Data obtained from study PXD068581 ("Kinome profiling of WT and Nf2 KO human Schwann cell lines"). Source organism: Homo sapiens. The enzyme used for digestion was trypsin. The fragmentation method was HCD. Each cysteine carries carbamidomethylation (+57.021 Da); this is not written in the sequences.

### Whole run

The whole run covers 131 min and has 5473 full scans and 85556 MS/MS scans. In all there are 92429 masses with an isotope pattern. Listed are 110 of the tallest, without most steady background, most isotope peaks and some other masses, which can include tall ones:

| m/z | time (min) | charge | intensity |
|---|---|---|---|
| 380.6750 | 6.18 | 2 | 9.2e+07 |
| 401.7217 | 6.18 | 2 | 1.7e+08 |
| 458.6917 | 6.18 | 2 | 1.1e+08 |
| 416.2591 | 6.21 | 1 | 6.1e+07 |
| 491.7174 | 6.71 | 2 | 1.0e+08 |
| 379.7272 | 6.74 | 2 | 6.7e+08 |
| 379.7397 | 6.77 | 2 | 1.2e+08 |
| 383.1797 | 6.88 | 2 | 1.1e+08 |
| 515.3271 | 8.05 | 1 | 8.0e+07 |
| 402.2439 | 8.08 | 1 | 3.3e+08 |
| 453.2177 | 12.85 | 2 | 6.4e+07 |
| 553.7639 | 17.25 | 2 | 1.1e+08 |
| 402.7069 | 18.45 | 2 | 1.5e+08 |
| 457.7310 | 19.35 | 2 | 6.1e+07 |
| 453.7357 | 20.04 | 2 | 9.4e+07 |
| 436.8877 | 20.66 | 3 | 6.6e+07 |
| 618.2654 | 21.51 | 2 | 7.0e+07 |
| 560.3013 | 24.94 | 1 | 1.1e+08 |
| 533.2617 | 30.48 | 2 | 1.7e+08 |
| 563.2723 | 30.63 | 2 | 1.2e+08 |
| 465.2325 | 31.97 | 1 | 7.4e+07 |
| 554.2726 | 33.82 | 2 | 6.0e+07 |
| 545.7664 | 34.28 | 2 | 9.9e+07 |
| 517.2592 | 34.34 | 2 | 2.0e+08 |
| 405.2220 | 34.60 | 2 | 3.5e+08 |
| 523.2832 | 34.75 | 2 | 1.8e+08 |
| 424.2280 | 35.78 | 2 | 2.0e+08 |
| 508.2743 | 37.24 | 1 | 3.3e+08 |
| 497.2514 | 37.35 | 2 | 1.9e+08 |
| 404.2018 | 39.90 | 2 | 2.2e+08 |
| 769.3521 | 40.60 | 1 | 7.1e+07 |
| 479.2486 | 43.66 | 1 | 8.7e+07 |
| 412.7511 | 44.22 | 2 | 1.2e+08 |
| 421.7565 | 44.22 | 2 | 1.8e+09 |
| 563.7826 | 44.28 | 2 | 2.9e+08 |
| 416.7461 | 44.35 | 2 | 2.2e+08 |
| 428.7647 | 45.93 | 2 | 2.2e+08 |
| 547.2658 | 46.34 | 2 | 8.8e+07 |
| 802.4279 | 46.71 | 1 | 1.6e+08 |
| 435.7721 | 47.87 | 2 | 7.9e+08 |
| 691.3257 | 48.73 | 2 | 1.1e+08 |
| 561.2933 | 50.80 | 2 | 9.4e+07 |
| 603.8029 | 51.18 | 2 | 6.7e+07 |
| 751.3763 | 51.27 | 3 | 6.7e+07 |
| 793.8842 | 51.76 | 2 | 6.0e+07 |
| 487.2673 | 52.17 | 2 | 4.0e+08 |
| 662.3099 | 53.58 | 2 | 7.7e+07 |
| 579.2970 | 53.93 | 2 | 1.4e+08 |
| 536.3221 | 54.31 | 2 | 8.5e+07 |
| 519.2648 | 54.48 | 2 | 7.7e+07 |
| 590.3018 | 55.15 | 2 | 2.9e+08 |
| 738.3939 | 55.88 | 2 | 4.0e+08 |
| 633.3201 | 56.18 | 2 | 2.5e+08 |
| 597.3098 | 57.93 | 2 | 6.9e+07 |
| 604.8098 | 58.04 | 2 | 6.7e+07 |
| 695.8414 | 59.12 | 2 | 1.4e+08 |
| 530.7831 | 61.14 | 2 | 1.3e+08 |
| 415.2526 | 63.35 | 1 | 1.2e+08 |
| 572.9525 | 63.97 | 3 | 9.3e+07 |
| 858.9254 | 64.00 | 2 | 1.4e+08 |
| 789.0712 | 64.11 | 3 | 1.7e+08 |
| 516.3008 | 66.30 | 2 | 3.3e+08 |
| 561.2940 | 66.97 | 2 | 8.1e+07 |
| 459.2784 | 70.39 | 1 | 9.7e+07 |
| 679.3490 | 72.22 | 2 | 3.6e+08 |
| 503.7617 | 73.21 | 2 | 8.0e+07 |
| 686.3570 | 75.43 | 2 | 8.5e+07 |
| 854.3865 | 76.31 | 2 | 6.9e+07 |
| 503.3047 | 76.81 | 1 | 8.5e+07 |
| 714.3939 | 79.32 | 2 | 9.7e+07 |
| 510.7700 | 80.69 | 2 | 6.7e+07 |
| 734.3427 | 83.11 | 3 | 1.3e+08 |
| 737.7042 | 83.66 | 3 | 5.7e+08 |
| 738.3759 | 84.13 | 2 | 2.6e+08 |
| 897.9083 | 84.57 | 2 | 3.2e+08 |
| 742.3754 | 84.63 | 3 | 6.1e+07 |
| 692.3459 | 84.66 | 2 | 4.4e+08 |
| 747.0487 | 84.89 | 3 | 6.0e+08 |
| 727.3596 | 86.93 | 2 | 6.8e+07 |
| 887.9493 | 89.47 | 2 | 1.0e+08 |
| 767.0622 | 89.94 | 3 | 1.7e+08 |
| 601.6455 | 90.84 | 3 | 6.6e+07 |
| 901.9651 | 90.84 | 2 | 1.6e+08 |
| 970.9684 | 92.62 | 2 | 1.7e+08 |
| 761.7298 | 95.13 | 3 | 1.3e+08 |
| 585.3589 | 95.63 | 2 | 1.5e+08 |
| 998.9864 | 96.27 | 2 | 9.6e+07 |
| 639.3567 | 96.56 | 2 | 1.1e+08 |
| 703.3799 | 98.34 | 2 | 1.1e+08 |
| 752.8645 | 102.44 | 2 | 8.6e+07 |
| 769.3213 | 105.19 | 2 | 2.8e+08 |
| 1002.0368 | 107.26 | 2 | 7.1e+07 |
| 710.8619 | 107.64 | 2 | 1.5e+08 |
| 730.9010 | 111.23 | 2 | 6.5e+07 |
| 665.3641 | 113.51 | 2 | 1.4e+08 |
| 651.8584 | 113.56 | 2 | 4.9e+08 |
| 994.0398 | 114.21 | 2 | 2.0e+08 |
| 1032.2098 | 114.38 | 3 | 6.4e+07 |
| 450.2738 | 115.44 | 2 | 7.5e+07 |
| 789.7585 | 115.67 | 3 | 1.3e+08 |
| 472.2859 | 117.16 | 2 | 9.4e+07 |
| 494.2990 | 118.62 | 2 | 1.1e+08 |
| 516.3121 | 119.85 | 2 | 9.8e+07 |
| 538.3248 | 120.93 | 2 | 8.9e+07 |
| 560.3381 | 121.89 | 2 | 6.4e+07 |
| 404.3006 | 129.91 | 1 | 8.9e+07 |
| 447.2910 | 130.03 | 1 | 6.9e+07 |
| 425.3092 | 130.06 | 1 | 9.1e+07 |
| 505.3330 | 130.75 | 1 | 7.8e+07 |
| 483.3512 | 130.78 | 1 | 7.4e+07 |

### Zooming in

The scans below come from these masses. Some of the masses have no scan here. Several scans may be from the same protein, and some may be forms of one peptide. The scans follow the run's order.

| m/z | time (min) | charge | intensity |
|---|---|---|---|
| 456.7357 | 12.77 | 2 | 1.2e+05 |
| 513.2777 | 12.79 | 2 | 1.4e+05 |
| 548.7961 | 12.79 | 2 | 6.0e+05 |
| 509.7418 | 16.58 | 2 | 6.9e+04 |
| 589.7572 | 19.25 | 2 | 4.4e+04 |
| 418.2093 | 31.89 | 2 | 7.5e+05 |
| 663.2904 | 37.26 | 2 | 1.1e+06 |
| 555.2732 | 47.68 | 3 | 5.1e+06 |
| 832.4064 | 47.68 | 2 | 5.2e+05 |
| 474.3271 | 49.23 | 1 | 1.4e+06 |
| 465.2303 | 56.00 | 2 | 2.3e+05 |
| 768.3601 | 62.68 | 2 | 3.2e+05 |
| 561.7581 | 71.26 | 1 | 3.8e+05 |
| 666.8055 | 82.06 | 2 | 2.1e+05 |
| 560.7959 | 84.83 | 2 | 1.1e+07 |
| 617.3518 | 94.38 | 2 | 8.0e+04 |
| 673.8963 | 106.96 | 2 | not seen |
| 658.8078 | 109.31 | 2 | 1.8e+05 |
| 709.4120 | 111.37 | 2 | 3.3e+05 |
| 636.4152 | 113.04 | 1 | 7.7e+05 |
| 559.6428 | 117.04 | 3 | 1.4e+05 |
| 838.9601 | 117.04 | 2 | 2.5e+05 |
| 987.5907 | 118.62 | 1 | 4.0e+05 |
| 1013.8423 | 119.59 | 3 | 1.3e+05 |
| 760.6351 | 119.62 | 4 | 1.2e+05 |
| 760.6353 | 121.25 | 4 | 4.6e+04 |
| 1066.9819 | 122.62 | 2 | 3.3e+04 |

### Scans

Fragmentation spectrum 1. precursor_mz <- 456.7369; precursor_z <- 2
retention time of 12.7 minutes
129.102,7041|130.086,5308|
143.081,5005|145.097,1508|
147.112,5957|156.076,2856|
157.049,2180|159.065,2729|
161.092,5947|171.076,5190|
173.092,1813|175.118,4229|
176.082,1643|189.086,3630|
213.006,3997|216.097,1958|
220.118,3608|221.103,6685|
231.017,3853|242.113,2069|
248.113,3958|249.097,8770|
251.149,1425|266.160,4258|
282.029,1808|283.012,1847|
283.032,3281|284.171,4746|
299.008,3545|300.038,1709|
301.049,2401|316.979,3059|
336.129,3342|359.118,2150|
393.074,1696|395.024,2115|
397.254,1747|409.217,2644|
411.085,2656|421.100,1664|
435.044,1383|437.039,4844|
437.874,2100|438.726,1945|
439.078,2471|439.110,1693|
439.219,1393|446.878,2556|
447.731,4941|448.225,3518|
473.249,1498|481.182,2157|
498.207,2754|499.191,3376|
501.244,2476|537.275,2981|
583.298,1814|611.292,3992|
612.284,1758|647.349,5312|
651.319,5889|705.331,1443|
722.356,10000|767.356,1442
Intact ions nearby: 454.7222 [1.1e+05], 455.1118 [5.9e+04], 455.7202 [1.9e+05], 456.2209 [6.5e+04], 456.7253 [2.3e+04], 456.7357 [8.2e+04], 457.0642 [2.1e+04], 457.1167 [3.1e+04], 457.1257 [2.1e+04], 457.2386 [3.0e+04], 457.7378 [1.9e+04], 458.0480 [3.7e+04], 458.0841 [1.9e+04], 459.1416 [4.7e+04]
Matched peaks: y1 +K (147.112), y2 +H (284.171), y3 +L (397.254), y5 +SY (647.349), y1-H2O (129.102), y1-NH3 (130.086), y2-H2O (266.160), b2-H2O (248.113), b2-NH3 (249.097), b3-NH3 (336.129), b4-H2O (498.207), b4-NH3 (499.191), b5-H2O (611.292), b5-NH3 (612.284), precursor-H2O^2 (447.731), precursor-NH3^2 (448.225), internal HSYL (501.244)
Hits: {"QHSYLHK": "95%"}
Source protein: Cyclin-dependent kinase 4 (CDK4, P11802)

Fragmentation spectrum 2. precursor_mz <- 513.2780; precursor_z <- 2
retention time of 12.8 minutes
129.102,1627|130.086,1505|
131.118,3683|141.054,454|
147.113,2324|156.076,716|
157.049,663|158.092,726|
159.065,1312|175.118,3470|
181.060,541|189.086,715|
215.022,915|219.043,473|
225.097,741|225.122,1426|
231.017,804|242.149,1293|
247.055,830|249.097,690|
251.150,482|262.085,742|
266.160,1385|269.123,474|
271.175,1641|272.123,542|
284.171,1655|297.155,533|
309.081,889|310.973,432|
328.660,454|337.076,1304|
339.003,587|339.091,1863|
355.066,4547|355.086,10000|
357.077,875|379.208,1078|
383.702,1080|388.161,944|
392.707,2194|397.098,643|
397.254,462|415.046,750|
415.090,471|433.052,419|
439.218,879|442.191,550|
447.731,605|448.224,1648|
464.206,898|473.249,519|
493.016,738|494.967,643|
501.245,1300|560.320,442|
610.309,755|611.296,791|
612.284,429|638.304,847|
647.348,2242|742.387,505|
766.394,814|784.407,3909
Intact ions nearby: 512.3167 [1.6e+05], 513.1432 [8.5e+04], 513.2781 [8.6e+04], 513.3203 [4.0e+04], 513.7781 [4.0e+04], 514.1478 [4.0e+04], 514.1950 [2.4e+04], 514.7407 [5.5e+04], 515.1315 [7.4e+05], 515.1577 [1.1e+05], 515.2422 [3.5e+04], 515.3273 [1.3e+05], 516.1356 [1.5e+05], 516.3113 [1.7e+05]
Compared with scan 1, this peptide measures about 113.08 Da heavier. The two peak together, so the shorter may have broken off the longer in the ion source. Recurring here: scan 1's y1, y2, y3 and y5.
Matched peaks: y1 +K (147.113), y2 +H (284.171), y3 +L (397.254), y4 +Y (560.320), y5 +S (647.348), y6 +H (784.407), y6^2 (392.707), b2 +LQ (242.149), b3 +H (379.208), b6 +SYL (742.387), y1-H2O (129.102), y1-NH3 (130.086), y2-H2O (266.160), y6-H2O (766.394), y6-H2O^2 (383.702), y7-H2O^2 (447.731), b2-NH3 (225.122), b4-H2O (448.224), b5-H2O (611.296), internal HSY (388.161), internal HSYL (501.245)
Hits: {"LQHSYLHK": "99%"}
Source protein: Cyclin-dependent kinase 4 (CDK4, P11802)

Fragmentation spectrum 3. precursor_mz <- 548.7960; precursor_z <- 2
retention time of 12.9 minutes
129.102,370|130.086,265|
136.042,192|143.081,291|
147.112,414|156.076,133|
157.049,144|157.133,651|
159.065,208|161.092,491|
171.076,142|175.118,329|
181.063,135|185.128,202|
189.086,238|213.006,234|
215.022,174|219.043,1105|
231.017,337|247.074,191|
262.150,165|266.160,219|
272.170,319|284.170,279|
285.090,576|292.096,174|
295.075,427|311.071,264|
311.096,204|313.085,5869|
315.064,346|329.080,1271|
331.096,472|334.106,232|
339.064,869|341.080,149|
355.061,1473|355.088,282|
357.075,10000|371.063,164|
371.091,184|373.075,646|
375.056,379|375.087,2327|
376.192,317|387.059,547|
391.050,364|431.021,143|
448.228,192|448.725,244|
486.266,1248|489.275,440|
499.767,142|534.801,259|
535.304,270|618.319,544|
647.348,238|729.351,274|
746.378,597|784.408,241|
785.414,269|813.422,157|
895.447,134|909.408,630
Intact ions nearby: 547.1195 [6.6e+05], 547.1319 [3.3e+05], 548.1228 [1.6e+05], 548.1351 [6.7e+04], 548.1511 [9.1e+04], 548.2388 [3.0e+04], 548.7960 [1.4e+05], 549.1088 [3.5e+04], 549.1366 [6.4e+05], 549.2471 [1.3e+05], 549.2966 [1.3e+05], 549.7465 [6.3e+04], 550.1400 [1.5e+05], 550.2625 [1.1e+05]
Relative to scan 2, this peptide measures about 71.04 Da heavier. The two peak together, so the shorter may have broken off the longer in the ion source. Recurring here: scan 2's y1, y2, y5 and y6. Shifted by that mass: that scan's b6 to 813.422 (b7 here).
Matched peaks: y1 +K (147.112), y2 +H (284.170), y5 +SYL (647.348), y6 +H (784.408), b2 +AL (185.128), b7 (813.422), y1-H2O (129.102), y1-NH3 (130.086), y2-H2O (266.160), y7-NH3^2 (448.228), a2 (157.133)
Hits: {"ALQHSYLHK": "90%"}
Source protein: Cyclin-dependent kinase 4 (CDK4, P11802)

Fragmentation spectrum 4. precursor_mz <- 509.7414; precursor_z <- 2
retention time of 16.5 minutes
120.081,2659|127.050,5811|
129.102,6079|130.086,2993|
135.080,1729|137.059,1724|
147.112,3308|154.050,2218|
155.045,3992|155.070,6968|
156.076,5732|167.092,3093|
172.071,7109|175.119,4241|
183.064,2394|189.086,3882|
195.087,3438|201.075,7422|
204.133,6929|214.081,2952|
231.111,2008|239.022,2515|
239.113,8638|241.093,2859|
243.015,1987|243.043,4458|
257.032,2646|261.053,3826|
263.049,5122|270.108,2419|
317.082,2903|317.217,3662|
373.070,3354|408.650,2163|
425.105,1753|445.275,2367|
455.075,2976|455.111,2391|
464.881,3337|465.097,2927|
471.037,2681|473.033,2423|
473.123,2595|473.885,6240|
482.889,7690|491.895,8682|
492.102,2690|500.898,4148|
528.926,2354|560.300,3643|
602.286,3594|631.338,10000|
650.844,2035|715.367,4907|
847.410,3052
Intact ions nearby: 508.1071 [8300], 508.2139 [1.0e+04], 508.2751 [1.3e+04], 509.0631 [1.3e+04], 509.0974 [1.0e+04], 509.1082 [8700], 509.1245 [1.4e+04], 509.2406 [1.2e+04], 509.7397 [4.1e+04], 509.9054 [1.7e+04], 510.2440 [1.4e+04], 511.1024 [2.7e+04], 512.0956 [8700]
Matched peaks: y1 +K (147.112), y2 +G (204.133), y3 +L (317.217), y4 +Q (445.275), y5 +D (560.300), y6 +A (631.338), y8 +SE (847.410), b2 +GN (172.071), y1-H2O (129.102), y1-NH3 (130.086), b2-NH3 (155.045), b3-H2O (241.093), a3 (231.111)
Hits: {"GNSEADQLGK": "99%"}
Source protein: Cyclin-dependent kinase 4 (CDK4, P11802)

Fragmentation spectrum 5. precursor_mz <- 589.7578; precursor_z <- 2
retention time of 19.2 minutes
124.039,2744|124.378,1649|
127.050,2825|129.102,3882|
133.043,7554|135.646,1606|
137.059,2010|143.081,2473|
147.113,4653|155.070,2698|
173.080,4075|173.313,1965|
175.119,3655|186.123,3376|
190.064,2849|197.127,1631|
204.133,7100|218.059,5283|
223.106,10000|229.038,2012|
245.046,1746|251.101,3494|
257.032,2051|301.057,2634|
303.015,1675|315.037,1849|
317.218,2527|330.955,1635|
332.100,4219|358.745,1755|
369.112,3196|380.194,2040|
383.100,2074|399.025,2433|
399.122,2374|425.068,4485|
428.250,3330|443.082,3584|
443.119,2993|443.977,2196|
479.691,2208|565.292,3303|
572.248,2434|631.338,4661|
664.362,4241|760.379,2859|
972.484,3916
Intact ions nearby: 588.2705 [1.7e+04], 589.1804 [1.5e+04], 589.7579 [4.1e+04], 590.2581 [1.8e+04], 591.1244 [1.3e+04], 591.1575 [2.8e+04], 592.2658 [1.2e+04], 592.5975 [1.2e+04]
Against scan 4, this peptide measures about 160.03 Da heavier. The peaks in common include scan 4's y1, y2, y3 and y6. Moved by the same mass: that scan's b2 to 332.100 (b3 here).
Matched peaks: y1 +K (147.113), y2 +G (204.133), y3 +L (317.218), y6 +ADQ (631.338), y7 +E (760.379), b2 +CG (218.059), b3 +N (332.100), y1-H2O (129.102), y2-H2O (186.123), y4-NH3 (428.250), a1 (133.043), a2 (190.064)
Hits: {"CGNSEADQLGK": "99%"}
Source protein: Cyclin-dependent kinase 4 (CDK4, P11802)

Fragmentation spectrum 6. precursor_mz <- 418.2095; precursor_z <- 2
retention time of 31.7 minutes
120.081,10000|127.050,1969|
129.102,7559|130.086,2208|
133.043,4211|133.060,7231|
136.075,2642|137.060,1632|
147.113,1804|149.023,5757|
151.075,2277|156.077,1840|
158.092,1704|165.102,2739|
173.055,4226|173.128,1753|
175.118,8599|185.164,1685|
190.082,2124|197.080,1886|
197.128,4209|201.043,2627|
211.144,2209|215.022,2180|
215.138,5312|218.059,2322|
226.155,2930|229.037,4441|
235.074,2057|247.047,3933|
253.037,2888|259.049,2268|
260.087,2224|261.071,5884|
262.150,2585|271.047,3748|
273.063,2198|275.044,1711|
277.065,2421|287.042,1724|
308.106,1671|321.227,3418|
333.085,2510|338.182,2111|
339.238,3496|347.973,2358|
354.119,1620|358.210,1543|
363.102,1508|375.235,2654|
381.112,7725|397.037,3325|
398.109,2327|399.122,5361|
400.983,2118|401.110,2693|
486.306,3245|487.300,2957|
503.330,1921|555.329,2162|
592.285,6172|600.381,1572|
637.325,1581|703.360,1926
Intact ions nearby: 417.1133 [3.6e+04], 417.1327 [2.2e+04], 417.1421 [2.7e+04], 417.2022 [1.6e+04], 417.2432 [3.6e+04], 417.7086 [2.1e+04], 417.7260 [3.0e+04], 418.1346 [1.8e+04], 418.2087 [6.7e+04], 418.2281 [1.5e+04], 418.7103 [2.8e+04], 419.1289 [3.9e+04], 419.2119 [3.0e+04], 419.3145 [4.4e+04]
Matched peaks: y1 +N (133.060), y2 +G (190.082), b2 +KP (226.155), b3 +L (339.238), b4 +F (486.306), b6 +CG (703.360), y2-NH3 (173.055), y3-NH3 (333.085), b3-H2O (321.227), internal PLF (358.210), Imm-F (120.081), Imm-C(cam) (133.043)
Hits: {"KPLFCGN": "95%"}
Source protein: Cyclin-dependent kinase 4 (CDK4, P11802)

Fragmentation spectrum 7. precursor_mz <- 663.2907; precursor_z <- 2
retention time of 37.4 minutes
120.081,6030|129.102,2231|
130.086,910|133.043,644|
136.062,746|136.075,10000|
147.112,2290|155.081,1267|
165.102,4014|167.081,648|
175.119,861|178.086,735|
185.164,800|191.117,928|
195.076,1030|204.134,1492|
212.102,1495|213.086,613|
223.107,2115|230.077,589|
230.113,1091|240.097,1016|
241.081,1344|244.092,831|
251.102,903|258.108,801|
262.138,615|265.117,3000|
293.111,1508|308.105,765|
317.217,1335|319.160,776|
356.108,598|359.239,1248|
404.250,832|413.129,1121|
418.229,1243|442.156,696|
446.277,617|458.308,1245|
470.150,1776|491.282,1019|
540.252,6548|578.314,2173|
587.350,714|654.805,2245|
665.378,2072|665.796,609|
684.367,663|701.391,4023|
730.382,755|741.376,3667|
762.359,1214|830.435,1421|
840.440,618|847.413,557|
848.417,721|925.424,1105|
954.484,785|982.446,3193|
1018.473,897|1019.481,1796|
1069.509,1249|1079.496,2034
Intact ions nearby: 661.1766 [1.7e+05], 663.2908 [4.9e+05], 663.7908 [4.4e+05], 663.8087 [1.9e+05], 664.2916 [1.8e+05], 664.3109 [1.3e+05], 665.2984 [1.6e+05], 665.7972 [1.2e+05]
Relative to scan 5, the neutral mass is about 147.07 Da heavier. Recurring here: scan 5's y1, y2 and y3.
Matched peaks: y1 +K (147.112), y2 +G (204.134), y3 +L (317.217), y8 (847.413), y10 +GN (1018.473), b2 +FC (308.105), y1-H2O (129.102), y1-NH3 (130.086), Imm-F (120.081), Imm-C(cam) (133.043)
Hits: {"FCGNSEADQLGK": "80%", "other": "20%"}
Source protein: Cyclin-dependent kinase 4 (CDK4, P11802), if the peptide is right

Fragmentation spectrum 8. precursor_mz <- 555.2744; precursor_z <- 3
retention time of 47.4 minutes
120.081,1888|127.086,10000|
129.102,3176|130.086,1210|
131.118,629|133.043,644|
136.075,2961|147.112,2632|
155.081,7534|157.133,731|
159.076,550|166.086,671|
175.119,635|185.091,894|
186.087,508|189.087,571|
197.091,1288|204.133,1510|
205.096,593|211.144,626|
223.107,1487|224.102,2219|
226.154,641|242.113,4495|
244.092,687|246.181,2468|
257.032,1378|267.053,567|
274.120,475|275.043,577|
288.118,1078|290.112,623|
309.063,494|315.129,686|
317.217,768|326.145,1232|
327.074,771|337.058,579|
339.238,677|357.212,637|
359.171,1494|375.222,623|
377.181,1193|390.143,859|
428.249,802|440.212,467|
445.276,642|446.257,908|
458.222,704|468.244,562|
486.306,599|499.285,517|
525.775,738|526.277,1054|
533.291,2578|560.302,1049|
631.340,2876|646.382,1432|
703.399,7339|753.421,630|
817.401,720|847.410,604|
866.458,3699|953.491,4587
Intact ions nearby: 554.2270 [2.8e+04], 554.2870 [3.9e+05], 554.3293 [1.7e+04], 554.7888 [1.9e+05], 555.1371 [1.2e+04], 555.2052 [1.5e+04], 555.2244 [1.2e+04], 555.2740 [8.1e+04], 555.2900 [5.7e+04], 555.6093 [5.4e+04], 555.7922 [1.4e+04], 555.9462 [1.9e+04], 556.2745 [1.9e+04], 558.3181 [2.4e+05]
Against scan 5, the neutral mass is about 485.30 Da heavier. Recurring here: scan 5's y1, y2, y3 and y6. Shifted by that mass: that scan's b3 to 817.401 (b7 here).
Matched peaks: y1 +K (147.112), y2 +G (204.133), y3 +L (317.217), y4 +Q (445.276), y5 +D (560.302), y6 +A (631.340), y8 +SE (847.410), b2 +KP (226.154), b3 +L (339.238), b4 +F (486.306), b7 +CGN (817.401), y1-H2O (129.102), y1-NH3 (130.086), y4-NH3 (428.249), Imm-F (120.081), Imm-C(cam) (133.043)
Hits: {"KPLFCGNSEADQLGK": "99%"}
Source protein: Cyclin-dependent kinase 4 (CDK4, P11802)
Looks chimeric with: GPSYGLSAEVK, charge 2, m/z 554.29; its peaks: b2 (155.081), b3 (242.113), y2 (246.181), y3 (375.222), y4 (446.257), y5 (533.291), y7 (703.399), y8 (866.458), y9 (953.491)

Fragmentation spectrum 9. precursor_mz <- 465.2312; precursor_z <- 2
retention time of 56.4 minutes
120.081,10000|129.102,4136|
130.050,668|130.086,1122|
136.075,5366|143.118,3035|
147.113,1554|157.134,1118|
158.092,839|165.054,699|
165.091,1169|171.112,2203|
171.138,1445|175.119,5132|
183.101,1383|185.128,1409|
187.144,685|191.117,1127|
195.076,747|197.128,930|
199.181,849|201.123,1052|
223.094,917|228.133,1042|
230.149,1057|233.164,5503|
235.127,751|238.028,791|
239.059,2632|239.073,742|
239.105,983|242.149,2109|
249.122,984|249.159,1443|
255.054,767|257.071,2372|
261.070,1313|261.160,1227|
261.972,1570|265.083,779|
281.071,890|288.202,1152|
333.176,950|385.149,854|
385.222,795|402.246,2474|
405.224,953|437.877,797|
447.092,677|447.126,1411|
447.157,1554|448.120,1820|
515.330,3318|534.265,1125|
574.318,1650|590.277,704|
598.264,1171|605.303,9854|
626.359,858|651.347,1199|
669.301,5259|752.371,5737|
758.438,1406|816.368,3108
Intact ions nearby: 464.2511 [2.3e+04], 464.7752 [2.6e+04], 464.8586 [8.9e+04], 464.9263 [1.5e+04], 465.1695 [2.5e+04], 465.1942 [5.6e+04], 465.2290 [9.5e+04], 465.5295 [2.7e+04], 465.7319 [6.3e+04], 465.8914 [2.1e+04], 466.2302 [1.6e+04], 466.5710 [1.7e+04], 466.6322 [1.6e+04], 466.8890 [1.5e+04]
Matched peaks: y1 +R (175.119), y4 +EM[Oxidation]F (598.264), y5 +A (669.301), y6 +F (816.368), b2 +IF (261.160), y1-NH3 (158.092), y3-CH4SO (405.224), y4-CH4SO (534.265), y5-CH4SO (605.303), y6-CH4SO (752.371), a2 (233.164), Imm-F (120.081)
Hits: {"IFAEM[Oxidation]FR": "95%"}
Source protein: Cyclin-dependent kinase 4 (CDK4, P11802) (or a close relative)

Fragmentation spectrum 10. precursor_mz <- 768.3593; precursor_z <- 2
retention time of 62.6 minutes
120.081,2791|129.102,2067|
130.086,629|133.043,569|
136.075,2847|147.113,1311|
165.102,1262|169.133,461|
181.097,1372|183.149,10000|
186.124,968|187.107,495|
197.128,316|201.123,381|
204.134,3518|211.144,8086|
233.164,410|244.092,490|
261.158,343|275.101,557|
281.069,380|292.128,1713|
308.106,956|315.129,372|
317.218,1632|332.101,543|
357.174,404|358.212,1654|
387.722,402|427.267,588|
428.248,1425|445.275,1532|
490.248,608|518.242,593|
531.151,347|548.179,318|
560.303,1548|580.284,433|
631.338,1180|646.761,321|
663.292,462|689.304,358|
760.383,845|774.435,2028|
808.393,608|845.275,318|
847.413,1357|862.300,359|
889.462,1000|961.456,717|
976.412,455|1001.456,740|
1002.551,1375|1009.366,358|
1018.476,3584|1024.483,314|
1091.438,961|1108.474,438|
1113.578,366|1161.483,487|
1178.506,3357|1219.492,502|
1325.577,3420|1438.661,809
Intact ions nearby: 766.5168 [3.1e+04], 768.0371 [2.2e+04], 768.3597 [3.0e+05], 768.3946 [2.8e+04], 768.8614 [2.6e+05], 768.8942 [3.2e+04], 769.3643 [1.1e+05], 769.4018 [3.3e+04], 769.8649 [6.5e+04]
Compared with scan 8, this peptide measures about 128.10 Da lighter. Recurring here: scan 8's y1, y2, y3, y4, y5, y6 and y8. Shifted by that mass: scan 8's b3 to 211.144 (b2 here), b4 to 358.212 (b3 here), b7 to 689.304 (b6 here).
Matched peaks: y1 +K (147.113), y2 +G (204.134), y3 +L (317.218), y4 +Q (445.275), y5 +D (560.303), y6 +A (631.338), y7 +E (760.383), y8 +S (847.413), y9 +N (961.456), y10 +G (1018.476), y11 +C (1178.506), y12 +F (1325.577), y12^2 (663.292), y13 +L (1438.661), b2 +PL (211.144), b3 +F (358.212), b4 +C (518.242), b6 +GN (689.304), b9 +SEA (976.412), b10 +D (1091.438), b11 +Q (1219.492), y1-H2O (129.102), y1-NH3 (130.086), y2-H2O (186.124), y2-NH3 (187.107), y4-H2O (427.267), y4-NH3 (428.248), y10-NH3 (1001.456), y11-NH3 (1161.483), a2 (183.149), a4 (490.248), internal LF-CO (233.164), internal DQ (244.092), internal LF (261.158), internal FC (308.106), internal ADQ (315.129), internal CGN (332.101), internal DQL (357.174), Imm-F (120.081), Imm-C(cam) (133.043)
Hits: {"PLFCGNSEADQLGK": "99%"}
Source protein: Cyclin-dependent kinase 4 (CDK4, P11802)

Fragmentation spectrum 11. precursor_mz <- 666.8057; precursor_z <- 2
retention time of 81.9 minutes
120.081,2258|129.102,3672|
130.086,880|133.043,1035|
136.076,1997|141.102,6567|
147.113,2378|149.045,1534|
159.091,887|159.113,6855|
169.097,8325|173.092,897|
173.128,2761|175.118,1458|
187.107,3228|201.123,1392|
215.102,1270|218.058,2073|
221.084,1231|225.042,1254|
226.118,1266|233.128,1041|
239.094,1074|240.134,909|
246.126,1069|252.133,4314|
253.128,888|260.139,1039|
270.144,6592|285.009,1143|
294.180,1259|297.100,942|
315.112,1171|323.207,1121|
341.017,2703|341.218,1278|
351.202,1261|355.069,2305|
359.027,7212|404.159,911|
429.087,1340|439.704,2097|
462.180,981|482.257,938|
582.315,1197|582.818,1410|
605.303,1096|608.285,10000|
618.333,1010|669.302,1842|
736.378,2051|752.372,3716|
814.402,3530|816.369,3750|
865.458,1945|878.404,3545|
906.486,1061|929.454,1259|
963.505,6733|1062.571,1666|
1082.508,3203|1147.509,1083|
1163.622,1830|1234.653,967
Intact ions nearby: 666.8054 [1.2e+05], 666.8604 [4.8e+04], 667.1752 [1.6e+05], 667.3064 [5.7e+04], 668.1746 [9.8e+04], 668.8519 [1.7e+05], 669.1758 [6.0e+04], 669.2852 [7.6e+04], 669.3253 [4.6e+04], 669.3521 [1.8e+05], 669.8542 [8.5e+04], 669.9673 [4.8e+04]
Against scan 9, this peptide measures about 403.15 Da heavier. The peaks in common include that scan's y1, y5 and y6.
Matched peaks: y1 +R (175.118), y5 (669.302), y6 +F (816.369), y7 +I (929.454), b2 +SV (187.107), b4 +GC (404.159), y5-CH4SO (605.303), y6-CH4SO (752.372), y7-CH4SO (865.458), y9-CH4SO (1082.508), b2-H2O (169.097), b3-H2O (226.118), a2 (159.113), Imm-F (120.081), Imm-C(cam) (133.043)
Hits: {"SVGCIFAEM[Oxidation]FR": "99%"}
Source protein: Cyclin-dependent kinase 4 (CDK4, P11802) (or a close relative)

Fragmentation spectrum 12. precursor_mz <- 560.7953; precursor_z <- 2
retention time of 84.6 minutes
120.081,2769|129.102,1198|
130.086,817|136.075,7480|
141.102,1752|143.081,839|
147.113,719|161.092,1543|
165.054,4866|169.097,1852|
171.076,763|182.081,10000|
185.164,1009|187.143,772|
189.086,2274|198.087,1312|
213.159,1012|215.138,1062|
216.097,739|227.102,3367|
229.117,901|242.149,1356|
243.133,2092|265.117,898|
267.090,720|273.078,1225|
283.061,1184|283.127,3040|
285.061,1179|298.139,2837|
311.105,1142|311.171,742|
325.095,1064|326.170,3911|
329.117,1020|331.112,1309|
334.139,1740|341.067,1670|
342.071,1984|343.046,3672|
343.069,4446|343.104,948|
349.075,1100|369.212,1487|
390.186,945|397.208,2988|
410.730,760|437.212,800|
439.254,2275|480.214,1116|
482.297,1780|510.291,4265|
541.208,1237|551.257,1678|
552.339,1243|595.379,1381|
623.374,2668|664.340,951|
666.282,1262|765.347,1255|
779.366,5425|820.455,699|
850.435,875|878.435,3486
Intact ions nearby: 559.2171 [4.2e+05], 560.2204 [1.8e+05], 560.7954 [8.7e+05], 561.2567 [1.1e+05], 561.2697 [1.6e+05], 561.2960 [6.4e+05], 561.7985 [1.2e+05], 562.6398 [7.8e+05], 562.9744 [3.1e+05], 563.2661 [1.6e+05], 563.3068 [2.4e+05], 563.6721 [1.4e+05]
Matched peaks: y1 +Y (182.081), y2 +T (283.127), b2 +AP (169.097), b3 +E (298.139), b4 +V (397.208), b5 +L (510.291), b6 +L (623.374), y2-H2O (265.117), b8-H2O (820.455), a2 (141.102), a4 (369.212), a5 (482.297), a6 (595.379), internal PEV (326.170), internal PEVL (439.254), internal PEVLL (552.339), Imm-Y (136.075)
Hits: {"APEVLLQSTY": "99%"}
Source protein: Cyclin-dependent kinase 4 (CDK4, P11802)

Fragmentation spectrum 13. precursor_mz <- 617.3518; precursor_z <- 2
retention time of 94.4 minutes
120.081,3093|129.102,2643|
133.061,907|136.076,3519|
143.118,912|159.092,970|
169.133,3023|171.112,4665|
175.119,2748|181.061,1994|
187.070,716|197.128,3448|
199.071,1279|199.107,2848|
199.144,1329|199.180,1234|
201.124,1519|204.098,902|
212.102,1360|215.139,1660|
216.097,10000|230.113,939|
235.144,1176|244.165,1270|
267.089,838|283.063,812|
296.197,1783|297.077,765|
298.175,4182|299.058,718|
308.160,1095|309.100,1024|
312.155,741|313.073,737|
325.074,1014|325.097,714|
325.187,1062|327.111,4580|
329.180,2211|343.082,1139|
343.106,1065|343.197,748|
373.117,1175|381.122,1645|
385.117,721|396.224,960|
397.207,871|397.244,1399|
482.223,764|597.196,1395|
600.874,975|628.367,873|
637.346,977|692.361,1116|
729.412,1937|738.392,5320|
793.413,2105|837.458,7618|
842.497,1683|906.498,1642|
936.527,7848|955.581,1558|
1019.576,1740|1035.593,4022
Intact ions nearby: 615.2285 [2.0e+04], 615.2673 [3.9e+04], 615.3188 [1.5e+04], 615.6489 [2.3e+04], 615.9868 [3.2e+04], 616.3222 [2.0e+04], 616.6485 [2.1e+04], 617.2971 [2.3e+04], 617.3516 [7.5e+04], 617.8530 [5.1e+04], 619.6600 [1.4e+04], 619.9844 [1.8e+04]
Matched peaks: y1 +R (175.119), y4 +LWY (637.346), y5 +T (738.392), y6 +V (837.458), y7 +V (936.527), y8 +V (1035.593), b2 +TP (199.107), b3 +V (298.175), b4 +V (397.244), a2 (171.112), internal PVV (296.197), Imm-Y (136.076), Imm-W (159.092)
Hits: {"TPVVVTLWYR": "99%"}
Source protein: Cyclin-dependent kinase 4 (CDK4, P11802) (or a close relative)

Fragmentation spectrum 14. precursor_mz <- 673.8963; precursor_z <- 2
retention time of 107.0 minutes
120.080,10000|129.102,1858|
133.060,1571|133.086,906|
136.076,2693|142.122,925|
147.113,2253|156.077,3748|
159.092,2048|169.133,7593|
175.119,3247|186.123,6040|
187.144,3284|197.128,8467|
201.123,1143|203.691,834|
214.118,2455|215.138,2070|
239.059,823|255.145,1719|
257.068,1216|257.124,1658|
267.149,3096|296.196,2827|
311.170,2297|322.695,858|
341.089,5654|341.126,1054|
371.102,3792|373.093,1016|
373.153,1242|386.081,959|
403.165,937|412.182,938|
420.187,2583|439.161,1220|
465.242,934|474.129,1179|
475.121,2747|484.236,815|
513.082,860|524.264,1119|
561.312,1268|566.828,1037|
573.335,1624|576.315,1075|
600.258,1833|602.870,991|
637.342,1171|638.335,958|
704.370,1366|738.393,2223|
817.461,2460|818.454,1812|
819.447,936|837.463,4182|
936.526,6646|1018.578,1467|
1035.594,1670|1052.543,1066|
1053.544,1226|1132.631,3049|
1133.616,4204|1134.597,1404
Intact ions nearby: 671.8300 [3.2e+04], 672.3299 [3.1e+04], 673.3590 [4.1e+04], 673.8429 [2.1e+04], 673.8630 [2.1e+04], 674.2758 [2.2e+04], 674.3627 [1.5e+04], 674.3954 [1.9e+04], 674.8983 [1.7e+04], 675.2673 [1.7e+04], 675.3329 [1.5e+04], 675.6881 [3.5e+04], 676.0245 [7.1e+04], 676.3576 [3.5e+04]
Relative to scan 13, this peptide measures about 113.09 Da heavier. The peaks in common include scan 13's y1, y4, y5, y6, y7 and y8.
Matched peaks: y1 +R (175.119), y3 +WY (524.264), y4 +L (637.342), y5 +T (738.393), y6 +V (837.463), y7 +V (936.526), y8 +V (1035.594), y9^2 +P (566.828), b2 +LT (215.138), y6-H2O (819.447), y8-NH3 (1018.578), b2-H2O (197.128), a2 (187.144), internal PVV (296.196), Imm-Y (136.076), Imm-W (159.092)
Hits: {"LTPVVVTLWYR": "99%"}
Source protein: Cyclin-dependent kinase 4 (CDK4, P11802)

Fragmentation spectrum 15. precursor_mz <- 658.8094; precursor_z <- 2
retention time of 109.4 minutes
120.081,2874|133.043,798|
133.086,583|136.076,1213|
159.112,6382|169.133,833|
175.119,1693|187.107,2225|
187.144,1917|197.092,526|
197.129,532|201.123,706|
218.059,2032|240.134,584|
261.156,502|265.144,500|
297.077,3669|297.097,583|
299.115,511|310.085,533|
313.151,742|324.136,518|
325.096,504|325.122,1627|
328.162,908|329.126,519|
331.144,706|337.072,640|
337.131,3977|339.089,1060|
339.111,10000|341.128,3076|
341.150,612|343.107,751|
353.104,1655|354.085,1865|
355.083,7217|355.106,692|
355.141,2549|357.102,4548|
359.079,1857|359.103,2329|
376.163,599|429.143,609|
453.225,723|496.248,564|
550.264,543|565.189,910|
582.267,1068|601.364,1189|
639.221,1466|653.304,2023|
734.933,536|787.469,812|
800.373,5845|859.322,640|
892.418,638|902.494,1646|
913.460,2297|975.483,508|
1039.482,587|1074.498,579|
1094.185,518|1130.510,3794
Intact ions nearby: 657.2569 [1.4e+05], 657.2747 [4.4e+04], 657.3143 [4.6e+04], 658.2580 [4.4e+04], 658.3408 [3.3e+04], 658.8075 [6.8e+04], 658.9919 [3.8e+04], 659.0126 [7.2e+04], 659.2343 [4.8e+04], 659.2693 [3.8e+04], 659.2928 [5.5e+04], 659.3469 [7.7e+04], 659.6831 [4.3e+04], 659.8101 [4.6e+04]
Compared with scan 11, the neutral mass is about 15.99 Da lighter. Recurring here: scan 11's b2 and y1. Moved by the same mass: that scan's y5 to 653.304, y6 to 800.373, y7 to 913.460.
Matched peaks: y1 +R (175.119), y3 +MF (453.225), y4 +E (582.267), y5 +A (653.304), y6 +F (800.373), y7 +I (913.460), y9 +GC (1130.510), b2 +SV (187.107), a2 (159.112), internal GCI (331.144), Imm-F (120.081), Imm-C(cam) (133.043)
Hits: {"SVGCIFAEMFR": "99%"}
Source protein: Cyclin-dependent kinase 4 (CDK4, P11802) (or a close relative)

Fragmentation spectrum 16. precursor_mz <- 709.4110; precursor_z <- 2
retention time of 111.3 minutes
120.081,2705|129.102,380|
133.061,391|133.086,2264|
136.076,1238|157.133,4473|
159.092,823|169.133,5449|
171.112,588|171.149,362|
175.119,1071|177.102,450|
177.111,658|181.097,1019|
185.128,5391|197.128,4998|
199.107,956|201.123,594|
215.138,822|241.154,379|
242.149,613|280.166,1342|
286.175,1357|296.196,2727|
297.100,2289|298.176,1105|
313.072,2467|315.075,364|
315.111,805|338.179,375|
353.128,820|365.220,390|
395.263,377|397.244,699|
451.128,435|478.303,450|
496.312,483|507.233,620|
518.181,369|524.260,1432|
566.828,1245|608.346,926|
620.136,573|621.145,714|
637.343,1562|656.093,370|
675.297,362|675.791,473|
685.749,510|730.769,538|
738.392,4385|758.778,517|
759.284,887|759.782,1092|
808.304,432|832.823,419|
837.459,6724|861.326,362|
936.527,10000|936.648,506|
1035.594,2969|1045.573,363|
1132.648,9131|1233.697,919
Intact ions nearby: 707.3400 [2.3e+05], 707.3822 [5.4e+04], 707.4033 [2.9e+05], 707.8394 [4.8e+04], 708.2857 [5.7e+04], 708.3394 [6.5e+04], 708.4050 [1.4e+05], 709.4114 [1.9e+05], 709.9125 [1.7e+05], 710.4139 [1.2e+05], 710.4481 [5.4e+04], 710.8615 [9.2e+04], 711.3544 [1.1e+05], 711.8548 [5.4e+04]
Compared with scan 14, the neutral mass is about 71.03 Da heavier. Recurring here: scan 14's y1, y3, y4, y5, y6, y7, y8 and y9^2. Moved by the same mass: scan 14's b2 to 286.175 (b3 here).
Matched peaks: y1 +R (175.119), y2 +Y (338.179), y3 +W (524.260), y4 +L (637.343), y5 +T (738.392), y6 +V (837.459), y7 +V (936.527), y8 +V (1035.594), y9 +P (1132.648), y9^2 (566.828), y10 +T (1233.697), b2 +AL (185.128), b3 +T (286.175), y3-NH3 (507.233), y10-H2O^2 (608.346), b4-H2O (365.220), a2 (157.133), internal PV-CO (169.133), internal TP-CO (171.112), internal TP-H2O (181.097), internal PV (197.128), internal TP (199.107), internal VT (201.123), internal LT (215.138), internal TPV-H2O (280.166), internal PVV (296.196), internal TPV (298.176), internal PVVV (395.263), internal TPVV (397.244), internal PVVVT (496.312), Imm-Y (136.076), Imm-W (159.092)
Hits: {"ALTPVVVTLWYR": "99%"}
Source protein: Cyclin-dependent kinase 4 (CDK4, P11802)

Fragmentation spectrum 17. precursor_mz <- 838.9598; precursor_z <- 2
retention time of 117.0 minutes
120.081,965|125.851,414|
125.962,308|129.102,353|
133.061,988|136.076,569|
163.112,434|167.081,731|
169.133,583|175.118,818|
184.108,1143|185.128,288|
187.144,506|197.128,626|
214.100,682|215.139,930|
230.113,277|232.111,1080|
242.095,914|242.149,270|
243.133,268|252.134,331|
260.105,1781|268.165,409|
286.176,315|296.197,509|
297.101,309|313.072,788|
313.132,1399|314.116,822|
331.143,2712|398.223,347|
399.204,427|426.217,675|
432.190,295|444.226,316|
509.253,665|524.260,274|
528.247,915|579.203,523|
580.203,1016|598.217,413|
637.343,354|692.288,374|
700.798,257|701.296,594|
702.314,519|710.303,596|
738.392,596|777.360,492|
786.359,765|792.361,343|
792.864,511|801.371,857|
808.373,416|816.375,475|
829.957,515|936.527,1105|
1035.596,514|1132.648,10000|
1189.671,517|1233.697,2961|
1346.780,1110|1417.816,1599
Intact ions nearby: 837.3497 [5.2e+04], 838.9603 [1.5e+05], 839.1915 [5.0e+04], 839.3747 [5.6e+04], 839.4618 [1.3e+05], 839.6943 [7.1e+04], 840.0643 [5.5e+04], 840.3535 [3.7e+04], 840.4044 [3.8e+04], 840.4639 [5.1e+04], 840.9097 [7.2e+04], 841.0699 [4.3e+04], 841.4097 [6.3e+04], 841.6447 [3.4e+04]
Against scan 16, this peptide measures about 259.10 Da heavier. Shared peaks include scan 16's y1, y3, y4, y5, y7, y8, y9 and y10. Shifted by that mass: that scan's b2 to 444.226 (b4 here).
Matched peaks: y1 +R (175.118), y3 +WY (524.260), y4 +L (637.343), y5 +T (738.392), y7 +VV (936.527), y8 +V (1035.596), y9 +P (1132.648), y10 +T (1233.697), y11 +L (1346.780), y12 +A (1417.816), b2 +QM (260.105), b3 +A (331.143), b4 +L (444.226), b2-H2O (242.095), b3-H2O (313.132), b3-NH3 (314.116), b4-H2O (426.217), b5-NH3 (528.247), a2 (232.111), precursor-H2O^2 (829.957), internal PV-CO (169.133), internal AL (185.128), internal LT-CO (187.144), internal PV (197.128), internal LT (215.139), internal ALT-H2O (268.165), internal ALT (286.176), internal PVV (296.197), Imm-Y (136.076)
Hits: {"QMALTPVVVTLWYR": "99%"}
Source protein: Cyclin-dependent kinase 4 (CDK4, P11802)

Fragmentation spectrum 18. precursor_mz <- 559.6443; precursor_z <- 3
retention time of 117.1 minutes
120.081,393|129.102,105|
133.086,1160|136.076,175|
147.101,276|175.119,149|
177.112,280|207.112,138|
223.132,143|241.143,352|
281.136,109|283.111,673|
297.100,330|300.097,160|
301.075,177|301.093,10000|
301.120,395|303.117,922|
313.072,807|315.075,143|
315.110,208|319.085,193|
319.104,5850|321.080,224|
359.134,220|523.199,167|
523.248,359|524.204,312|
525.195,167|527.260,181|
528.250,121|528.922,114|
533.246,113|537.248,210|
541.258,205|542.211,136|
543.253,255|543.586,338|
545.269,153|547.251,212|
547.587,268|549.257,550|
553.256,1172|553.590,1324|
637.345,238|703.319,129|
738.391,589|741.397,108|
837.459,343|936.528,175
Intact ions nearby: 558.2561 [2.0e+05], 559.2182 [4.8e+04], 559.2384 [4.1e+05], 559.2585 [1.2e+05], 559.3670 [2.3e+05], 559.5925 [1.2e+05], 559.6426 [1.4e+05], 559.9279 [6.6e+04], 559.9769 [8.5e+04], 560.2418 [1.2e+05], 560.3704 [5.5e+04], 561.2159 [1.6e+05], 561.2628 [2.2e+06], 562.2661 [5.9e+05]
Same neutral mass as scan 17, at another charge and at about the same time. Recurring here: that scan's y1, y4, y5 and y7.
Matched peaks: y1 +R (175.119), y4 +LWY (637.345), y5 +T (738.391), y6 +V (837.459), y7 +V (936.528), b5 (545.269), b7 +PV (741.397), b5-H2O (527.260), b5-NH3 (528.250), Imm-Y (136.076)
Hits: {"QMALTPVVVTLWYR": "85%", "other": "15%"}
Source protein: Cyclin-dependent kinase 4 (CDK4, P11802)

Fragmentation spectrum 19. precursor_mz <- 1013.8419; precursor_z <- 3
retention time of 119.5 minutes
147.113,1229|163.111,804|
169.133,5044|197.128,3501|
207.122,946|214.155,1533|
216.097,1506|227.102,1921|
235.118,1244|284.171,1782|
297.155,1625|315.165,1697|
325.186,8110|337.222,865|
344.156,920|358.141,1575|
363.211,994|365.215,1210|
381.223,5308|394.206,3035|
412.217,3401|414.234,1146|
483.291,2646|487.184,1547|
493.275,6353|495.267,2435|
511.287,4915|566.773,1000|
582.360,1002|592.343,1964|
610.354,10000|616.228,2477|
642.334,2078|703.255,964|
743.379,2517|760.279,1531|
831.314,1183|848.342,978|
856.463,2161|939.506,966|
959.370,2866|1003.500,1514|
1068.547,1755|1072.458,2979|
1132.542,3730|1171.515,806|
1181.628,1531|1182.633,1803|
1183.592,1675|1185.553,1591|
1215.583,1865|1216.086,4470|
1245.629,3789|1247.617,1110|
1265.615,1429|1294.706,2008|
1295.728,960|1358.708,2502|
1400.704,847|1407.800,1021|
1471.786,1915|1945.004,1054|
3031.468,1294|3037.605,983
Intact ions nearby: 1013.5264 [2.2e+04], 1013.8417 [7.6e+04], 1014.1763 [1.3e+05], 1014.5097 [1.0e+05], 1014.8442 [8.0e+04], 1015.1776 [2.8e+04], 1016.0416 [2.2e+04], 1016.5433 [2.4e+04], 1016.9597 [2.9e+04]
Matched peaks: y1 +K (147.113), y2 +H (284.171), y3 +P (381.223), y4 +N (495.267), y5 +F (642.334), y6 +T (743.379), y7 +L (856.463), y8 +M[Oxidation] (1003.500), y9 +E (1132.542), y9^2 (566.773), y10 +L (1245.629), y11 +L (1358.708), y12 +L (1471.786), y21^2 (1215.583), b2 +PV (197.128), b3 +Q (325.186), b4 +S (412.217), b5 +V (511.287), b6 +V (610.354), y3-H2O (363.211), y8-CH4SO (939.506), y9-CH4SO (1068.547), y10-CH4SO (1181.628), y11-CH4SO (1294.706), y12-CH4SO (1407.800), y21-CH4SO^2 (1183.592), b4-H2O (394.206), b5-H2O (493.275), b6-H2O (592.343), a2 (169.133), a5 (483.291), a6 (582.360), internal PH-CO (207.122), internal QS (216.097), internal PE (227.102), internal PH (235.118), internal VQS-H2O (297.155), internal VQS (315.165), internal SGAQ (344.156), internal PEM (358.141), internal VQSV (414.234), internal PEME (487.184), internal PEMEE (616.228), internal PEMEES (703.255), y10-CH4SO M+1 (1182.633), y21^2 M+1 (1216.086)
Hits: {"PVQSVVPEMEESGAQLLLEM[Oxidation]LTFNPHK": "99%"}
Source protein: Cyclin-dependent kinase 4 (CDK4, P11802)

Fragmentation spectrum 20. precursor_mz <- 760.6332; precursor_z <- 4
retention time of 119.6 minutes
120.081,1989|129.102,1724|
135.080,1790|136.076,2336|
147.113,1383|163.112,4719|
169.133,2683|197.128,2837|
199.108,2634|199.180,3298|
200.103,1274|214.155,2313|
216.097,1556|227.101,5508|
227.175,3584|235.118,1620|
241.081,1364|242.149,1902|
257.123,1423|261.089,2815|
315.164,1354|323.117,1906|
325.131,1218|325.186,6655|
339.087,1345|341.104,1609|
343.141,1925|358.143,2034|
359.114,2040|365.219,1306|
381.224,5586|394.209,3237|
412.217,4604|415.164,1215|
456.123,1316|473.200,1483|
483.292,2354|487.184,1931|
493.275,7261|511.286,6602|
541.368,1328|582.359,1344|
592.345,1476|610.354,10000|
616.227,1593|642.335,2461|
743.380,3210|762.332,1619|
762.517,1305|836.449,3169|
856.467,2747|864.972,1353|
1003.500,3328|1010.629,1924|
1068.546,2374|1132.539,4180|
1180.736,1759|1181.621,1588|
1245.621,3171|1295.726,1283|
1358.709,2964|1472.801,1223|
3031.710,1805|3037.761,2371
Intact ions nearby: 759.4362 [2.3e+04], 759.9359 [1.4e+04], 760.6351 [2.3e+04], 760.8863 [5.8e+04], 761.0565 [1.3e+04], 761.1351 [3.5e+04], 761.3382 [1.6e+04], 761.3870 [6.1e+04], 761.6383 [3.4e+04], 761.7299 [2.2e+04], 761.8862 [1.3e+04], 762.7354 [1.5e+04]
Same neutral mass as scan 19, in a different charge state and at about the same time. The peaks in common include that scan's y3, y5, y6, y7, y8, y9, y10 and y11.
Matched peaks: y1 +K (147.113), y3 +PH (381.224), y5 +FN (642.335), y6 +T (743.380), y7 +L (856.467), y8 +M[Oxidation] (1003.500), y9 +E (1132.539), y10 +L (1245.621), y11 +L (1358.709), b2 +PV (197.128), b3 +Q (325.186), b4 +S (412.217), b5 +V (511.286), b6 +V (610.354), b8 +PE (836.449), y1-H2O (129.102), y9-CH4SO (1068.546), y10-CH4SO (1181.621), b4-H2O (394.209), b5-H2O (493.275), b6-H2O (592.345), a2 (169.133), a5 (483.292), a6 (582.359), internal PE-CO (199.108), internal LL-CO (199.180), internal AQ (200.103), internal QL-CO (214.155), internal QS (216.097), internal PE (227.101), internal LL (227.175), internal PH (235.118), internal QL (242.149), internal GAQ (257.123), internal EM (261.089), internal VQS (315.164), internal PEM (358.143), internal PEME (487.184), internal PEMEE (616.227), Imm-F (120.081)
Hits: {"PVQSVVPEMEESGAQLLLEM[Oxidation]LTFNPHK": "99%"}
Source protein: Cyclin-dependent kinase 4 (CDK4, P11802)

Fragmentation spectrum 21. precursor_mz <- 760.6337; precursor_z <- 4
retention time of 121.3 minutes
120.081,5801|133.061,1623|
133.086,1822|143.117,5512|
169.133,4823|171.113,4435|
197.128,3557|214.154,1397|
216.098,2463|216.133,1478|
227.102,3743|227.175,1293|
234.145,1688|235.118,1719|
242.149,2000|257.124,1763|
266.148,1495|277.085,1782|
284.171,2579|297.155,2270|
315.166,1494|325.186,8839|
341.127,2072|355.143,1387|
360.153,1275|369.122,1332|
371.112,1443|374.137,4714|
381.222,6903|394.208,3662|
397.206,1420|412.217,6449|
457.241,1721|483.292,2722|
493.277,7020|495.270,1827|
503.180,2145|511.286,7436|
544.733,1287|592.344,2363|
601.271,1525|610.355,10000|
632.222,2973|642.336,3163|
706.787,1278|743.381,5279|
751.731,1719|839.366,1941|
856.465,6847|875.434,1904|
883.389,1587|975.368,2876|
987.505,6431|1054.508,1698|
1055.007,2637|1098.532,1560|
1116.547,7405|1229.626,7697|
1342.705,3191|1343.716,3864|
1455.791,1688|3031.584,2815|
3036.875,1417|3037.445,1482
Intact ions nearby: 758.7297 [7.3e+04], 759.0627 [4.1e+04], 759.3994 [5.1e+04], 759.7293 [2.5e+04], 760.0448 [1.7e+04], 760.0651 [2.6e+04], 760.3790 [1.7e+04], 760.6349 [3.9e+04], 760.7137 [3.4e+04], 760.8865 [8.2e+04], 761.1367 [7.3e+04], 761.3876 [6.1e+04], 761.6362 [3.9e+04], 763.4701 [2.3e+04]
Same neutral mass as scan 19, at another charge, but 2 min later. A modification may sit on another residue here, which would move the fragments between the two sites. Shared peaks include scan 19's b5, b6, y2, y3, y4, y5, y6 and y7.
Matched peaks: y2 +HK (284.171), y3 +P (381.222), y4 +N (495.270), y5 +F (642.336), y6 +T (743.381), y7 +L (856.465), y8 +M (987.505), y9 +E (1116.547), y10 +L (1229.626), y11 +L (1342.705), y12 +L (1455.791), b2 +PV (197.128), b3 +Q (325.186), b4 +S (412.217), b5 +V (511.286), b6 +V (610.355), y9-H2O (1098.532), b4-H2O (394.208), b5-H2O (493.277), b6-H2O (592.344), a2 (169.133), a5 (483.292), internal QL-CO (214.154), internal QS (216.098), internal PE (227.102), internal LL (227.175), internal PH (235.118), internal QL (242.149), internal GAQ (257.124), internal EM[Oxidation] (277.085), internal VQS-H2O (297.155), internal VQS (315.166), internal PEM[Oxidation] (374.137), internal PEM[Oxidation]E (503.180), internal PEM[Oxidation]EE (632.222), Imm-F (120.081), y11 M+1 (1343.716)
Hits: {"PVQSVVPEM[Oxidation]EESGAQLLLEMLTFNPHK": "99%"}
Source protein: Cyclin-dependent kinase 4 (CDK4, P11802)

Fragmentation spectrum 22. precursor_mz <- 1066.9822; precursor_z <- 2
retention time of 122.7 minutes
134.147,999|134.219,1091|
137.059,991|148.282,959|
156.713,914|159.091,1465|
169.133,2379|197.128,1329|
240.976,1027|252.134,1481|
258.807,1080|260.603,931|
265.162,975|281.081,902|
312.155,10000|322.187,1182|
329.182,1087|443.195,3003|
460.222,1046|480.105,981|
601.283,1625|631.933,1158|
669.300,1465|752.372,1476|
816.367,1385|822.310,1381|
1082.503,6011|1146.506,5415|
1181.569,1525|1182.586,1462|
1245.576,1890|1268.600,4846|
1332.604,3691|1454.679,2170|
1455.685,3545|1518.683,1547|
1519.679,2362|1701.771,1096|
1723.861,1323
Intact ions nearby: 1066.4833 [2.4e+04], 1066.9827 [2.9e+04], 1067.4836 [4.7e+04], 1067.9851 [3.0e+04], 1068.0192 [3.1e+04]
Matched peaks: y2 +FR (322.187), y5 +AEM[Oxidation] (669.300), y6 +F (816.367), y9 +GCI (1146.506), y10 +V (1245.576), y11 +S (1332.604), y12 +W (1518.683), y6-CH4SO (752.372), y9-CH4SO (1082.503), y10-CH4SO (1181.569), y11-CH4SO (1268.600), y12-CH4SO (1454.679), b3-H2O (252.134), internal PVD (312.155), internal PVDM (443.195), Imm-W (159.091), y12-CH4SO M+1 (1455.685), y12 M+1 (1519.679)
Hits: {"ATPVDMWSVGCIFAEM[Oxidation]FR": "90%"}
Source protein: Cyclin-dependent kinase 4 (CDK4, P11802)

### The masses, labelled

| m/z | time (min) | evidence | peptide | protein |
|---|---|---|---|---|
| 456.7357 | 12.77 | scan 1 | QHSYLHK | CDK4 |
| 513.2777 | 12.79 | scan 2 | LQHSYLHK | CDK4 |
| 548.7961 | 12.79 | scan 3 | ALQHSYLHK | CDK4 |
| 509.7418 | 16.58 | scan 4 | GNSEADQLGK | CDK4 |
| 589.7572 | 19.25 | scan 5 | CGNSEADQLGK | CDK4 |
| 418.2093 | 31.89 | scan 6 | KPLFCGN | CDK4 |
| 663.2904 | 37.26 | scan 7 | FCGNSEADQLGK (uncertain) | CDK4, if the peptide is right |
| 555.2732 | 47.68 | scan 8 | KPLFCGNSEADQLGK | CDK4 |
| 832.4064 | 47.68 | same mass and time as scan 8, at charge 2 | KPLFCGNSEADQLGK | CDK4 |
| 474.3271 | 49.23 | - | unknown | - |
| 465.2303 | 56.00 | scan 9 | IFAEM[Oxidation]FR | CDK4 (or a close relative) |
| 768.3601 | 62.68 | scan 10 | PLFCGNSEADQLGK | CDK4 |
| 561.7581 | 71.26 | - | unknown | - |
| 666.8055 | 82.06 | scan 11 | SVGCIFAEM[Oxidation]FR | CDK4 (or a close relative) |
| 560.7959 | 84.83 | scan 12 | APEVLLQSTY | CDK4 |
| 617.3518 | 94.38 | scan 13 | TPVVVTLWYR | CDK4 (or a close relative) |
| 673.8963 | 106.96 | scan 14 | LTPVVVTLWYR | CDK4 |
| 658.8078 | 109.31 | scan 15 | SVGCIFAEMFR | CDK4 (or a close relative) |
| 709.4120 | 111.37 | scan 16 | ALTPVVVTLWYR | CDK4 |
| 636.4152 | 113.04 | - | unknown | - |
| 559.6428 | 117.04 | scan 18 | QMALTPVVVTLWYR | CDK4 |
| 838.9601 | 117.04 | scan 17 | QMALTPVVVTLWYR | CDK4 |
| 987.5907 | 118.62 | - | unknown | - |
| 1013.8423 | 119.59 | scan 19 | PVQSVVPEMEESGAQLLLEM[Oxidation]LTFNPHK | CDK4 |
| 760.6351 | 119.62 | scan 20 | PVQSVVPEMEESGAQLLLEM[Oxidation]LTFNPHK | CDK4 |
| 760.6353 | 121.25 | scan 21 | PVQSVVPEM[Oxidation]EESGAQLLLEMLTFNPHK | CDK4 |
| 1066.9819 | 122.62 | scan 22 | ATPVDMWSVGCIFAEM[Oxidation]FR | CDK4 |

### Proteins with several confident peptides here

- Scans 1, 2, 3, 4, 5, 6, 8, 9, 10, 11, 12, 13, 14, 15, 16, 17, 18, 19, 20, 21 and 22: 17 peptides of Cyclin-dependent kinase 4 (CDK4, P11802). These scans cover residues 168-209, 211-225, 256-282 and 289-297 of its 303 residues. 3 of the peptides could also come from a close relative. Scan 7 may belong here too.